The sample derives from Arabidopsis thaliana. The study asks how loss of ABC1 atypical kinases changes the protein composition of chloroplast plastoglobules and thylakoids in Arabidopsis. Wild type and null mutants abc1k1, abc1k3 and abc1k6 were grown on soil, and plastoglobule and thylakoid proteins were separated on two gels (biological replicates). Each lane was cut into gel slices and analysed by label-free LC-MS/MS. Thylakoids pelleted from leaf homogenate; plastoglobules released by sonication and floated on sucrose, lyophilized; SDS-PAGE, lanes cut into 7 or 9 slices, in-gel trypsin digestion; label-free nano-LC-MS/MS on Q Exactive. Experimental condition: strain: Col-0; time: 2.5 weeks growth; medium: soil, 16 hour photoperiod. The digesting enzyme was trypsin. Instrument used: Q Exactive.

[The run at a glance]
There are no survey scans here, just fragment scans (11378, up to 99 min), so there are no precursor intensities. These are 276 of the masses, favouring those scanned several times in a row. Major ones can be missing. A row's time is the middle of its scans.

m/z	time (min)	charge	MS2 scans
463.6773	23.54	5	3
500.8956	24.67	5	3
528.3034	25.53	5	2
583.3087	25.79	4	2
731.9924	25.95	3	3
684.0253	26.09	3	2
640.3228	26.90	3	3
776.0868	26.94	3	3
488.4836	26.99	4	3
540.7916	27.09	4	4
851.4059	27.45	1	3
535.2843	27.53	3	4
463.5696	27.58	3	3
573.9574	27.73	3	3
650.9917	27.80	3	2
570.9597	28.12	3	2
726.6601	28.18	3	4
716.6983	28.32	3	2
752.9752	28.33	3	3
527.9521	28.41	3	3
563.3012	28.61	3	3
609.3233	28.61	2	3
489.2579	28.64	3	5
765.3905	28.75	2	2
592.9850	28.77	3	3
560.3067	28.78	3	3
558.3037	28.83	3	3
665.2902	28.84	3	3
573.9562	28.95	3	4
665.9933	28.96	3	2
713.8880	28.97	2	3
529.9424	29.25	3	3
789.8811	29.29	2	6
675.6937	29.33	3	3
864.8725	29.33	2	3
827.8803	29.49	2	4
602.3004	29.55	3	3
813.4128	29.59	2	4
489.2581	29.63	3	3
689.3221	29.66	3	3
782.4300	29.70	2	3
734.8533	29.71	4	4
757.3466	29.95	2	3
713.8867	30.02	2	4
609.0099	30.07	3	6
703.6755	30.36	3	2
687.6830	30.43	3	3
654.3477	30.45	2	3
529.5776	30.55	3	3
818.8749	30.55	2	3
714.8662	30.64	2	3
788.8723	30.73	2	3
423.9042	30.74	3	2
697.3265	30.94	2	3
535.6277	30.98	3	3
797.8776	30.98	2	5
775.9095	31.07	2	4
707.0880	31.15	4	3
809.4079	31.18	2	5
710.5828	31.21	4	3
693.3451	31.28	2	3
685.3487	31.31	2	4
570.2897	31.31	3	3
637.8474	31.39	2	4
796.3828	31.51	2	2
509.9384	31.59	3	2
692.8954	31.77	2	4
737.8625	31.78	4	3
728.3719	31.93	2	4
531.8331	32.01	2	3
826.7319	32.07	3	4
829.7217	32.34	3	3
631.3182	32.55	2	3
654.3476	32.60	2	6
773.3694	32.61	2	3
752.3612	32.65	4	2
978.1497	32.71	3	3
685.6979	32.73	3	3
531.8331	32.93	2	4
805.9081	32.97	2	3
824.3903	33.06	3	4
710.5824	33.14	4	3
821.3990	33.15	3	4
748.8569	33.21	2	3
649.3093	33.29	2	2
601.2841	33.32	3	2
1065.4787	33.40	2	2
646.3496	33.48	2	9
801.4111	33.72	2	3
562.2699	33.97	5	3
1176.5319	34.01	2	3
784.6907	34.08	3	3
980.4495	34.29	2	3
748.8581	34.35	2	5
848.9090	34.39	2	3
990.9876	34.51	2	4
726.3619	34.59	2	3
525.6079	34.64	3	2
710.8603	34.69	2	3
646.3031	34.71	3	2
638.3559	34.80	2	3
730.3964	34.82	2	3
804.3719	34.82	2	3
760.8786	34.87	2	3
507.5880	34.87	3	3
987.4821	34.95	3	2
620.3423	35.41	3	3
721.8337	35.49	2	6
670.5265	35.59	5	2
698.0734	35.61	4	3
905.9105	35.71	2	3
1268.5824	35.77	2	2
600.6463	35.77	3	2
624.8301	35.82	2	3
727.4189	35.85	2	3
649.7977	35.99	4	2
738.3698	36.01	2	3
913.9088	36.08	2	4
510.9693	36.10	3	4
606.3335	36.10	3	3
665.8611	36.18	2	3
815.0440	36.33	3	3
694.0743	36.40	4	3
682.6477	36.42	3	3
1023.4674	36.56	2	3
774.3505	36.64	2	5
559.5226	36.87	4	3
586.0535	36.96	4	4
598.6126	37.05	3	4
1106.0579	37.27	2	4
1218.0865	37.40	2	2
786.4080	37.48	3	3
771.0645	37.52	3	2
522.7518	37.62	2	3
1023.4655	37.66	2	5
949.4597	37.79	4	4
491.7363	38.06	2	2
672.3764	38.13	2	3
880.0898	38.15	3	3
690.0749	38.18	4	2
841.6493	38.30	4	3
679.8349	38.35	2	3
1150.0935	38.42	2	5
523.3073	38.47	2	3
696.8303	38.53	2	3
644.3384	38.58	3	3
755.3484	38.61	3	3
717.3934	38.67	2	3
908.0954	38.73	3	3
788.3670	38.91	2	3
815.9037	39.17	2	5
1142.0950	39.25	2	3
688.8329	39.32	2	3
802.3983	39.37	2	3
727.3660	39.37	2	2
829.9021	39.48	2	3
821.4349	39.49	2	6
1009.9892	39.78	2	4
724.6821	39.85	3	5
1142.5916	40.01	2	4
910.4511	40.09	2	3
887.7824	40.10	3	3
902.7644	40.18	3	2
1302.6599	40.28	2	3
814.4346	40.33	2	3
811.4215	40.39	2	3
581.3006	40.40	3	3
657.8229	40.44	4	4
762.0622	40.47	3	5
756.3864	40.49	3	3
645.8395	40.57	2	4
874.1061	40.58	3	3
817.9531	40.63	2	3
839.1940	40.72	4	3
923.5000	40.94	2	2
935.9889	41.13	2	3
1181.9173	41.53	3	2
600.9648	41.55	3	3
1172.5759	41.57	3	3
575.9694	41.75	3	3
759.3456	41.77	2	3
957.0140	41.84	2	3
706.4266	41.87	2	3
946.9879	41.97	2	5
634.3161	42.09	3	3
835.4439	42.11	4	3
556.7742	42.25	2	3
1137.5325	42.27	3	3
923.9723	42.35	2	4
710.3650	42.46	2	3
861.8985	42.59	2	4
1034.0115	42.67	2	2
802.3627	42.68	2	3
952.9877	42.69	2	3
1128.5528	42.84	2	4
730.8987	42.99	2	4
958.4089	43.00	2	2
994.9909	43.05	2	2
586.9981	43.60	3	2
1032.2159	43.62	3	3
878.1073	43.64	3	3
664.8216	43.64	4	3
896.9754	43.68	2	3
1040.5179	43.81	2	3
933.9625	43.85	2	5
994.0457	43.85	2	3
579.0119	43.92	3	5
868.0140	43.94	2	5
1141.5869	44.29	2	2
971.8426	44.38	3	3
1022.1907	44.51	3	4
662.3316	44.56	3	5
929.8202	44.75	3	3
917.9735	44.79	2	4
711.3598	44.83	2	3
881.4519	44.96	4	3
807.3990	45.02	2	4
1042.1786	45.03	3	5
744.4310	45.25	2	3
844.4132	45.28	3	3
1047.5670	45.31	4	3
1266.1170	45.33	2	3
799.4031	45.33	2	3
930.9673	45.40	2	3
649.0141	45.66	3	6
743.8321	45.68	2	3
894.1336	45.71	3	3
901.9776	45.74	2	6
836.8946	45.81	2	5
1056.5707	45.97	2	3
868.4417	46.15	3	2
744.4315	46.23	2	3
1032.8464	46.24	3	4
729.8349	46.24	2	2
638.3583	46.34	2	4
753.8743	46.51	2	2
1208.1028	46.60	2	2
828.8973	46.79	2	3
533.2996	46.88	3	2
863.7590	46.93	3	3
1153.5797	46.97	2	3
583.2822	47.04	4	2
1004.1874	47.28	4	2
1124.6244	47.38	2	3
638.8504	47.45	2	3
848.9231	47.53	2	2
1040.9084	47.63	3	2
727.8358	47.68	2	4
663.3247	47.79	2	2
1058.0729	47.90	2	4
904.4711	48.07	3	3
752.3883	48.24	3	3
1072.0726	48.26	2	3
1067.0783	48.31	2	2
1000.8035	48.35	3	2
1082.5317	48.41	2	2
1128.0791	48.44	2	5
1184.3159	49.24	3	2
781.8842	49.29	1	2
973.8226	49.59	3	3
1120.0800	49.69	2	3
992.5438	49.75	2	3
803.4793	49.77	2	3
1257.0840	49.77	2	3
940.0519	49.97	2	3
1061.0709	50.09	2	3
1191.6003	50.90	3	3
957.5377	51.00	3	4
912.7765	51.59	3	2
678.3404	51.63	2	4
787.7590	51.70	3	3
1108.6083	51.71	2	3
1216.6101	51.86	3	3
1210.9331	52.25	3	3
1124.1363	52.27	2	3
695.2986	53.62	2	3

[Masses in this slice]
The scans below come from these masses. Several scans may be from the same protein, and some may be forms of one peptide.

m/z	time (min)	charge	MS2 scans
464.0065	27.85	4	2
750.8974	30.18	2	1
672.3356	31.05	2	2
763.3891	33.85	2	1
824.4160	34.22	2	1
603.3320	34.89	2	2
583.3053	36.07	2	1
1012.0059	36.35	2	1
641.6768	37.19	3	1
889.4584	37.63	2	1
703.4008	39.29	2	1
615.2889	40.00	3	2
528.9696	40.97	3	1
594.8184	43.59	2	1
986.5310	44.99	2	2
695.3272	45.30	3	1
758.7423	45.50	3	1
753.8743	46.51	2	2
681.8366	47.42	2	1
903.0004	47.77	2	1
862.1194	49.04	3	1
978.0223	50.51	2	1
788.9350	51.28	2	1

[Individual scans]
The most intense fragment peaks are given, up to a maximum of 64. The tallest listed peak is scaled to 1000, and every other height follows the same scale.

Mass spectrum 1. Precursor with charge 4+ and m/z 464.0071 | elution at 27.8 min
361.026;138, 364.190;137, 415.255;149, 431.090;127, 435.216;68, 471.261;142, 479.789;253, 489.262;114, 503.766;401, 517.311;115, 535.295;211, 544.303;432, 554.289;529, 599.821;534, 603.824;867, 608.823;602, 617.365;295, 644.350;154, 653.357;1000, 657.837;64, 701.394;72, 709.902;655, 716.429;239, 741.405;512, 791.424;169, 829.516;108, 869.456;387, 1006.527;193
Fragment ions: 517.311 = y4, 741.405 = y6, 869.456 = y7, 1006.527 = y8, 503.766 = y8++, 554.289 = y9++, 603.824 = y10++, 653.357 = y11++, 709.902 = y12++, 791.424 = y13++, 435.216 = b4, 644.350 = y11-H2O++, 701.394 = y12-NH3++, 364.190 = int. SYL
Call: IASYLVVTHQHSTIQR
Estimated confidence: 99%

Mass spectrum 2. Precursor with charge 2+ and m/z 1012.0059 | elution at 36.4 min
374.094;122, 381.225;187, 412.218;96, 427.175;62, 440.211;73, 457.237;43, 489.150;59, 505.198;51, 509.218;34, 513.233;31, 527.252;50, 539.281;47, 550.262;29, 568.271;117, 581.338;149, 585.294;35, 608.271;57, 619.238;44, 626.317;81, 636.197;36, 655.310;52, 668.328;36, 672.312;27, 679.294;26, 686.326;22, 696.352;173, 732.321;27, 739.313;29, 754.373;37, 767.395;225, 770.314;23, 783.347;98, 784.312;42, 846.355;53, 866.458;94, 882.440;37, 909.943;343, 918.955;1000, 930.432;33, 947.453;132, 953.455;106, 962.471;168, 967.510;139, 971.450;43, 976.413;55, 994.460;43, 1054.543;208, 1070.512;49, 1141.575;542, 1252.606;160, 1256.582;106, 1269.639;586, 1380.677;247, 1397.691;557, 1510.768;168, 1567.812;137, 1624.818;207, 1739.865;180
Fragment ions: 581.338 = y5, 696.352 = y6, 767.395 = y7, 866.458 = y8, 967.510 = y9, 1054.543 = y10, 1141.575 = y11, 1269.639 = y12, 1397.691 = y13, 1510.768 = y14, 1567.812 = y15, 1624.818 = y16, 1739.865 = y17, 918.955 = y18++, 962.471 = y19++, 513.233 = b6, 626.317 = b7, 754.373 = b8, 882.440 = b9, 1252.606 = y12-NH3, 1380.677 = y13-NH3, 909.943 = y18-H2O++, 953.455 = y19-H2O++, 568.271 = int. PDGGLQ
Call: VSPDGGLQQSSTVADSISFK
Estimated confidence: 99%

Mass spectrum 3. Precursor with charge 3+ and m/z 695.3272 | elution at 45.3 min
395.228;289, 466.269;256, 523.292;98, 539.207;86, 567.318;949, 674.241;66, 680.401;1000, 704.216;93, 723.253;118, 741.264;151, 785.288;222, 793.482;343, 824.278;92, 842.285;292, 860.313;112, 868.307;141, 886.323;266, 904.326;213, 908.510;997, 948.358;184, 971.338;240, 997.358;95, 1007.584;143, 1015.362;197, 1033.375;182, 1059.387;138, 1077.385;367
Fragment ions: 395.228 = y3, 466.269 = y4, 567.318 = y5, 680.401 = y6, 793.482 = y7, 908.510 = y8, 1007.584 = y9, 785.288 = b7, 948.358 = b8, 1077.385 = b9, 1059.387 = b9-H2O
Call: ETVSQTDYEVDLITAFTK with an aluminium ion in place of three protons (+23.958 Da); the site is not settled
Estimated confidence: 90%

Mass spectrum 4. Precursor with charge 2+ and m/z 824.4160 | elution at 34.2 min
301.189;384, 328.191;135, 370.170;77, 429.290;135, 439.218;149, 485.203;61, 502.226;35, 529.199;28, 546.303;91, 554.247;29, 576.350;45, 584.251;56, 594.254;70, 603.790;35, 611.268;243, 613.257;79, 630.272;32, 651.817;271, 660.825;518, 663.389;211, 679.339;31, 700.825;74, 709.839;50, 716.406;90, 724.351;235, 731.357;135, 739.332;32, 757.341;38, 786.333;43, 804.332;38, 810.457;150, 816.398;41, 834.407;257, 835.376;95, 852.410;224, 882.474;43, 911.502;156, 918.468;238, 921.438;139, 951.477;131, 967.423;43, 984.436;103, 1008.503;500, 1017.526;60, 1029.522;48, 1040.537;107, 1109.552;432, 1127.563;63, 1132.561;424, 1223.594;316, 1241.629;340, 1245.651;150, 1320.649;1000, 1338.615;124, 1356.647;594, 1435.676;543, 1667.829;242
Fragment ions: 439.218 = y3, 554.247 = y4, 611.268 = y5, 724.351 = y6, 852.410 = y7, 951.477 = y8, 1008.503 = y9, 1109.552 = y10, 1223.594 = y11, 1320.649 = y12, 660.825 = y12++, 1435.676 = y13, 328.191 = b3, 834.407 = y7-H2O, 835.376 = y7-NH3, 603.790 = y11-NH3++, 651.817 = y12-H2O++, 679.339 = b7-H2O, 370.170 = int. PNTG
Call: LVDPNTGVQLGDYEK
Estimated confidence: 99%

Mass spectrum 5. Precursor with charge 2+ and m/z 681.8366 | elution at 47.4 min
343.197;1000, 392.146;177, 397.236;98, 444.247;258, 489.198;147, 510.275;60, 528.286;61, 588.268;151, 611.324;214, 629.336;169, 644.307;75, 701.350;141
Fragment ions: 343.197 = y3, 444.247 = y4, 392.146 = b3, 489.198 = b4, 588.268 = b5, 701.350 = b6, 644.307 = y6-H2O, 528.286 = int. PVLSM, 629.336 = int. PVLSMT
Call: DFEPVLSMTPLN
Estimated confidence: 99%

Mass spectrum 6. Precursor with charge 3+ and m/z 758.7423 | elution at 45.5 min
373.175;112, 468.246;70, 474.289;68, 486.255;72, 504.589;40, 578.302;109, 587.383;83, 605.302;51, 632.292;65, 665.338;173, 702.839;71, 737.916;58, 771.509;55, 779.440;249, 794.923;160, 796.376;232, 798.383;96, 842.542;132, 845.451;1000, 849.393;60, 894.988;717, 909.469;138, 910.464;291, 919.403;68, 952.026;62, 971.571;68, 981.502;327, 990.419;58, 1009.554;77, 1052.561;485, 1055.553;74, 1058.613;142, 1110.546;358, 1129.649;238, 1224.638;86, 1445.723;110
Fragment ions: 474.289 = y4, 587.383 = y5, 771.509 = y7, 842.542 = y8, 971.571 = y9, 1058.613 = y10, 1129.649 = y11, 794.923 = y15++, 845.451 = y16++, 894.988 = y17++, 1052.561 = y20++, 373.175 = b4, 486.255 = b5, 468.246 = b5-H2O, 1055.553 = b21-H2O++
Call: GLSDLVTDTDKASEAAILEVVK
Estimated confidence: 99%
Probably mixed in: SGFIEALMSFQQR, 2+, precursor 757.38. Ions: 578.302 = y4, 665.338 = y5, 796.376 = y6, 909.469 = y7

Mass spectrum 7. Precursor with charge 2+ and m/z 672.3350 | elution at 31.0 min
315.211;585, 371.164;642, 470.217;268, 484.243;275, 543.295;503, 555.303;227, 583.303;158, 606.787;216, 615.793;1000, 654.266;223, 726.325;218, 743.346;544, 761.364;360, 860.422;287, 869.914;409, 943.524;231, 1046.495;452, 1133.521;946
Fragment ions: 543.295 = y6, 761.364 = y7, 860.422 = y8, 1046.495 = y10, 1133.521 = y11, 615.793 = y12++, 484.243 = b5, 583.303 = b6, 606.787 = y12-H2O++
Call: IPSGEVW[+31.9898]GGNPAK
Estimated confidence: 90%

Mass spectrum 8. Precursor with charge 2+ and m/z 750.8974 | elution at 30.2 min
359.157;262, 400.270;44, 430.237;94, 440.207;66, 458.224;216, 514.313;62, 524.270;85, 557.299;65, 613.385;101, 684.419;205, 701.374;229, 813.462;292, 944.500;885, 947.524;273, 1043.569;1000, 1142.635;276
Fragment ions: 400.270 = y3, 514.313 = y4, 613.385 = y5, 684.419 = y6, 813.462 = y7, 944.500 = y8, 1043.569 = y9, 1142.635 = y10, 359.157 = b4, 458.224 = b5, 557.299 = b6, 440.207 = b5-H2O
Call: TGAEVVMEAVNKPR
Estimated confidence: 99%

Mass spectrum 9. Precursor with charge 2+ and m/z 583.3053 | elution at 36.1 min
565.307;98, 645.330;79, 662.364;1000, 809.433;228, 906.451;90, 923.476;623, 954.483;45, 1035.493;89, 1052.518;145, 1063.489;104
Fragment ions: 565.307 = y4, 662.364 = y5, 809.433 = y6, 923.476 = y7, 1052.518 = y8, 645.330 = y5-NH3, 906.451 = y7-NH3, 1035.493 = y8-NH3
Call: LENFPYLNR
Estimated confidence: 99%

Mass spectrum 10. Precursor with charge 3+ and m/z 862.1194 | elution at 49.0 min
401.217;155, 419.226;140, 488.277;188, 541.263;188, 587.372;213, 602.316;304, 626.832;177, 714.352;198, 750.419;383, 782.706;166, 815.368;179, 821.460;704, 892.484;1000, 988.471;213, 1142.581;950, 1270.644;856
Fragment ions: 488.277 = y4, 750.419 = y6, 821.460 = y7, 892.484 = y8, 1142.581 = y10, 1270.644 = y11, 419.226 = b4, 401.217 = b4-H2O, 541.263 = int. PTNEV
Call: FALSIEPTNEVLQSYAAYVAELR
Estimated confidence: 90%

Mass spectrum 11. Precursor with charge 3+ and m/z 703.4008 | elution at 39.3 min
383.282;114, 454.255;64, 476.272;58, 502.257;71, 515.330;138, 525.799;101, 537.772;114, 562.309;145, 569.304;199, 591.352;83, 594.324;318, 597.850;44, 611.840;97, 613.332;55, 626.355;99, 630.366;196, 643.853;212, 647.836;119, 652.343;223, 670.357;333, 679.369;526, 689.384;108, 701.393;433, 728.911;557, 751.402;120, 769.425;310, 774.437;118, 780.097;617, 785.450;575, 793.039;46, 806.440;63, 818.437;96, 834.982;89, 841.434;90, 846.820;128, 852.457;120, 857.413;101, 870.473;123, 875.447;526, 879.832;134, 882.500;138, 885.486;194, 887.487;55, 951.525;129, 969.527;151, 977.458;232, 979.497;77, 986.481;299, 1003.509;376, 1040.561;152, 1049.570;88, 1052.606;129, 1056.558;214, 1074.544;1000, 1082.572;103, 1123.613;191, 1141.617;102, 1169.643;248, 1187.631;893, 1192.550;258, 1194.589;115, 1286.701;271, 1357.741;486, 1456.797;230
Fragment ions: 689.384 = y13++, 613.332 = b6-H2O, 882.500 = b9-H2O, 1040.561 = b11-H2O, 1169.643 = b12-NH3
Call: LGFVDVVVAASKSVAEQFLK isolated at M+1
Estimated confidence: 30%
Runners-up: other (prob. 70%)

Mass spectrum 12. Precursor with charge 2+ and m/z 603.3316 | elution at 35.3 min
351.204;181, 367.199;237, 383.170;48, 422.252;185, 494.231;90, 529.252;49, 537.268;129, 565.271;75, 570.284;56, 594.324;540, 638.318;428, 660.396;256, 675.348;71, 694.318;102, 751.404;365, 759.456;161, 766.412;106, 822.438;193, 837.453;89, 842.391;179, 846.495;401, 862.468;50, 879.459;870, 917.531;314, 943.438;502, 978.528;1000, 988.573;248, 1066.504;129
Fragment ions: 351.204 = y3, 537.268 = y5, 638.318 = y6, 751.404 = y7, 822.438 = y8, 879.459 = y9, 978.528 = y10, 367.199 = b4-NH3, 766.412 = b8-H2O, 837.453 = b9-H2O, 594.324 = precursor-H2O++
Call: QVVGAITDAFGK
Estimated confidence: 99%

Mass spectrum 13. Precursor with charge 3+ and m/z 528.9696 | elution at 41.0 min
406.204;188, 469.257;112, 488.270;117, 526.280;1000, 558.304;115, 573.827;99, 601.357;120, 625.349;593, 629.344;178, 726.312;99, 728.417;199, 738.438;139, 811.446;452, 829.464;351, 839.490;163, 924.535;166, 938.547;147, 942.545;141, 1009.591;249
Fragment ions: 469.257 = y3, 526.280 = y4, 625.349 = y5, 738.438 = y6, 839.490 = y7, 938.547 = y8, 1009.591 = y9, 573.827 = y10++, 728.417 = y13++, 558.304 = b5-H2O, 629.344 = b6-H2O, 829.464 = b8-H2O, 942.545 = b9-H2O
Call: EVLPHAVTLVGFFR
Estimated confidence: 99%

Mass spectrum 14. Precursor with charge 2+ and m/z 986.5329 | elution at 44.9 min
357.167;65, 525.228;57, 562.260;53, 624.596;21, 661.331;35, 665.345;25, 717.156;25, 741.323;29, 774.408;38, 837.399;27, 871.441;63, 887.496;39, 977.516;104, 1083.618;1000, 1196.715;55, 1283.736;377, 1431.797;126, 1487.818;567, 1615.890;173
Fragment ions: 562.260 = y5, 661.331 = y6, 774.408 = y7, 887.496 = y8, 1083.618 = y10, 1196.715 = y11, 1283.736 = y12, 1487.818 = y14, 1615.890 = y15, 525.228 = b5-NH3, 871.441 = b8-H2O, 977.516 = precursor-H2O++
Call: QDLQGFSIPVILVENSGR
Estimated confidence: 99%

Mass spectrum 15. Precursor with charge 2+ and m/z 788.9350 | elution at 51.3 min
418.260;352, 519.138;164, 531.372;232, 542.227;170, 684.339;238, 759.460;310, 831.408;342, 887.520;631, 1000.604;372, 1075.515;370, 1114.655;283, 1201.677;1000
Fragment ions: 759.460 = y7, 887.520 = y8, 1000.604 = y9, 1114.655 = y10, 1201.677 = y11
Call: DFLSNLQEVILGTK
Estimated confidence: 90%

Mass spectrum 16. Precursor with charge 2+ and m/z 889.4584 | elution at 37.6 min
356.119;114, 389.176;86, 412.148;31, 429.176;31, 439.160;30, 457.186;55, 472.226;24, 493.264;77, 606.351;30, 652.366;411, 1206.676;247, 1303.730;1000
Fragment ions: 493.264 = y5, 606.351 = y6, 1206.676 = y11, 1303.730 = y12, 652.366 = y12++
Call: EPM[+15.9949]TPPYNILITGSTK
Estimated confidence: 90%

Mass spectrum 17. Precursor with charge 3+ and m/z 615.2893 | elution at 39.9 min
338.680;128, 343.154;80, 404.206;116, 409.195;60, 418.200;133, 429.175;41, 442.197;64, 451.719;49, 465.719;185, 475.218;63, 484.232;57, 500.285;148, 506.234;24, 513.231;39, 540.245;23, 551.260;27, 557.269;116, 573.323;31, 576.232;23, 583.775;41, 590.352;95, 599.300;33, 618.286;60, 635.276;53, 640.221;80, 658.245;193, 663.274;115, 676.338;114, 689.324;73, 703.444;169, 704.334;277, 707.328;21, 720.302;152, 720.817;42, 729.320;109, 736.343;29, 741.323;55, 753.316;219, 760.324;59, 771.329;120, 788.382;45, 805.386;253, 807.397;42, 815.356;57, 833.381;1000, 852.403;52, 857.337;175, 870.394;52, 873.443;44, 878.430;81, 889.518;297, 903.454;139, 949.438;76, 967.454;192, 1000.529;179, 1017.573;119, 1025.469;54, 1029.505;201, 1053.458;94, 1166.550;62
Fragment ions: 557.269 = b5, 704.334 = b6, 857.337 = b7, 429.175 = b7++, 1053.458 = b9, 1166.550 = b10, 583.775 = b10++, 873.443 = y8-NH3, 540.245 = b5-NH3, 618.286 = b11-H2O++, 676.338 = a6, 1025.469 = a9
Call: GIDRDFEPVLSM[+15.9949]TPLN plus an aluminium ion in place of three protons (+23.958 Da), site not determined
Estimated confidence: 35%
Runners-up: other (prob. 65%)

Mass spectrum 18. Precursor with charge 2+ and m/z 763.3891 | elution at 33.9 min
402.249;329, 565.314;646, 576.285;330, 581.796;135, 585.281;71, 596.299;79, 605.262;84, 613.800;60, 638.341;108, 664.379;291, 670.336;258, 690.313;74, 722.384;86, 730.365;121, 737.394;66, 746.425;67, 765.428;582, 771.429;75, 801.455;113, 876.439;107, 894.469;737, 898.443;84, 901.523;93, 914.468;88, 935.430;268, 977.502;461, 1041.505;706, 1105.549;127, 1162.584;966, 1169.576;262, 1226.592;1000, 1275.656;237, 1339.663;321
Fragment ions: 402.249 = y3, 565.314 = y4, 664.379 = y5, 765.428 = y6, 894.469 = y7, 1041.505 = y8, 1169.576 = y9, 585.281 = y9++, 1226.592 = y10, 613.800 = y10++, 1339.663 = y11, 670.336 = y11++, 977.502 = y8-CH4SO, 576.285 = y9-H2O++, 1162.584 = y10-CH4SO, 581.796 = y10-CH4SO++, 638.341 = y11-CH4SO++
Call: SVLGQM[+15.9949]ETVYLNR
Estimated confidence: 99%

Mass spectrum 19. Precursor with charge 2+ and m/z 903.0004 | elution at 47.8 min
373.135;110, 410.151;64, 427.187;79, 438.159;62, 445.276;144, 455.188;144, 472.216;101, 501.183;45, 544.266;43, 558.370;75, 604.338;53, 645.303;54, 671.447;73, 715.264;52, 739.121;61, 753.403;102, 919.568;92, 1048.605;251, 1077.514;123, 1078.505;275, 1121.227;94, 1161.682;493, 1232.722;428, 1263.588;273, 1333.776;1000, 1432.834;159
Fragment ions: 445.276 = y5, 558.370 = y6, 671.447 = y7, 919.568 = y9, 1048.605 = y10, 1161.682 = y11, 1232.722 = y12, 1333.776 = y13, 1432.834 = y14, 472.216 = b5, 455.188 = b5-NH3
Call: GSNNVTALETFLLGAVAK
Estimated confidence: 99%

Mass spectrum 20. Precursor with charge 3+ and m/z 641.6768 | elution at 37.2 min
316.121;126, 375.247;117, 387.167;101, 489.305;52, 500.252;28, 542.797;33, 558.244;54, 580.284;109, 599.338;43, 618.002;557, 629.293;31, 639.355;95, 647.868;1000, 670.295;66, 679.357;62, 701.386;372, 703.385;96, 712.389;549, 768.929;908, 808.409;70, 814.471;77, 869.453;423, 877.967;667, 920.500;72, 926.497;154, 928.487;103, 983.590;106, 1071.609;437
Fragment ions: 928.487 = y9, 542.797 = y10++, 599.338 = y11++, 647.868 = y12++, 712.389 = y13++, 768.929 = y14++, 877.967 = y15++, 926.497 = y16++, 387.167 = b3, 500.252 = b4, 629.293 = b5, 639.355 = y12-NH3++, 703.385 = y13-H2O++, 869.453 = y15-NH3++
Call: APW[+31.9898]LEPLRGPNGLDLSR
Estimated confidence: 90%

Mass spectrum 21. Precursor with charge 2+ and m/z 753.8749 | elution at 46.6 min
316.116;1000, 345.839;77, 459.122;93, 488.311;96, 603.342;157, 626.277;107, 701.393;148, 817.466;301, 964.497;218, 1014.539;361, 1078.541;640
Fragment ions: 488.311 = y4, 603.342 = y5, 817.466 = y7, 964.497 = y8, 1078.541 = y9, 316.116 = b3, 626.277 = b6-CH4SO
Call: [+42.0106]-SDALNM[+15.9949]TLDEIVK
Estimated confidence: 99%

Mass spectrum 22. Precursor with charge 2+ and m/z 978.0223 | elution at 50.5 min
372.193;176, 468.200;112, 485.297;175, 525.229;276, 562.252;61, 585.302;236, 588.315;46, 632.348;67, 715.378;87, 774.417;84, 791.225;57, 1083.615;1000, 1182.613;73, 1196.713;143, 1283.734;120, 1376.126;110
Relative to scan 14, the neutral mass is about 17.02 Da lighter. Recurring here: that scan's y5, y7, y10, y11 and y12.
Fragment ions: 562.252 = y5, 774.417 = y7, 1083.615 = y10, 1196.713 = y11, 1283.734 = y12, 468.200 = b4, 525.229 = b5
Call: [-17.0265]-QDLQGFSIPVILVENSGR
Estimated confidence: 90%

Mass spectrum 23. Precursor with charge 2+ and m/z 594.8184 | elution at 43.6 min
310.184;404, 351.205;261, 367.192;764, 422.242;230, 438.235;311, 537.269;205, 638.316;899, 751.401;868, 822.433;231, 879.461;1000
Relative to scan 12, the neutral mass is about 17.03 Da lighter. Shared peaks include that scan's y3, y5, y6, y7, y8 and y9.
Fragment ions: 351.205 = y3, 422.242 = y4, 537.269 = y5, 638.316 = y6, 751.401 = y7, 822.433 = y8, 879.461 = y9, 438.235 = b5
Call: [-17.0265]-QVVGAITDAFGK
Estimated confidence: 99%

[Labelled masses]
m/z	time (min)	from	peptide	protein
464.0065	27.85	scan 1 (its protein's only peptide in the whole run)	IASYLVVTHQHSTIQR	TGD3 (rests on one peptide)
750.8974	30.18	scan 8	TGAEVVMEAVNKPR	IMPL1
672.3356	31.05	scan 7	IPSGEVW[+31.9898]GGNPAK	GAMMACA2 (or a close relative)
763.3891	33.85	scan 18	SVLGQM[+15.9949]ETVYLNR	At1g07040
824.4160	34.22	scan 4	LVDPNTGVQLGDYEK	hypothetical protein (A0A7G2EYL9)
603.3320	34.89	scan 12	QVVGAITDAFGK	hypothetical protein (A0A7G2FCF7)
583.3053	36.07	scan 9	LENFPYLNR	U2A'
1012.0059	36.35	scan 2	VSPDGGLQQSSTVADSISFK	At1g07040
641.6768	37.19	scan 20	APW[+31.9898]LEPLRGPNGLDLSR	psbC
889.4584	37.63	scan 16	EPM[+15.9949]TPPYNILITGSTK	NOL
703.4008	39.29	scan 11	LGFVDVVVAASKSVAEQFLK isolated at M+1 (only a guess)	-
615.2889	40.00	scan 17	GIDRDFEPVLSM[+15.9949]TPLN, carrying an aluminium ion in place of three protons (+23.958 Da) at an undetermined site (only a guess)	psbC, if the peptide is right
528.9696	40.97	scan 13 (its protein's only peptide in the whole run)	EVLPHAVTLVGFFR	GNAT5 (rests on one peptide)
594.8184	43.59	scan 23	[-17.0265]-QVVGAITDAFGK	hypothetical protein (A0A7G2FCF7)
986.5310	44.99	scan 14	QDLQGFSIPVILVENSGR	hypothetical protein (A0A7G2FCF7)
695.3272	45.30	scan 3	ETVSQTDYEVDLITAFTK + an aluminium ion in place of three protons (+23.958 Da) (site open)	TL29
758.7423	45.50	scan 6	GLSDLVTDTDKASEAAILEVVK	IMPL1
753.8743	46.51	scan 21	[+42.0106]-SDALNM[+15.9949]TLDEIVK	ALY3
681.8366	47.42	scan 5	DFEPVLSMTPLN	psbC
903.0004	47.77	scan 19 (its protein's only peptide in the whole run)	GSNNVTALETFLLGAVAK	PXN (rests on one peptide)
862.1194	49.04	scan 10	FALSIEPTNEVLQSYAAYVAELR	GLX2-4
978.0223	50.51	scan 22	[-17.0265]-QDLQGFSIPVILVENSGR	hypothetical protein (A0A7G2FCF7)
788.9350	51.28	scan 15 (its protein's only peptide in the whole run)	DFLSNLQEVILGTK	CAX1 (rests on one peptide)

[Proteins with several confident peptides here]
- Scans 2 and 18: 2 peptides of 2-oxoadipate dioxygenase/decarboxylase, chloroplastic (At1g07040, Q9LMJ7). These scans cover residues 78-90 and 288-307 of its 371 residues.
- Scans 5 and 20: 2 peptides of Photosystem II CP43 reaction center protein (psbC, P56778). These scans cover residues 363-379 and 462-473 of its 473 residues. Scan 17 may belong here too.
- Scans 6 and 8: 2 peptides of Phosphatase IMPL1, chloroplastic (IMPL1, Q94F00). These scans cover residues 97-110 and 116-137 of its 371 residues.
- Scans 12, 14, 22 and 23: 2 peptides of hypothetical protein (AT9943_LOCUS18356, A0A7G2FCF7). These scans cover residues 132-143 and 190-207 of its 803 residues.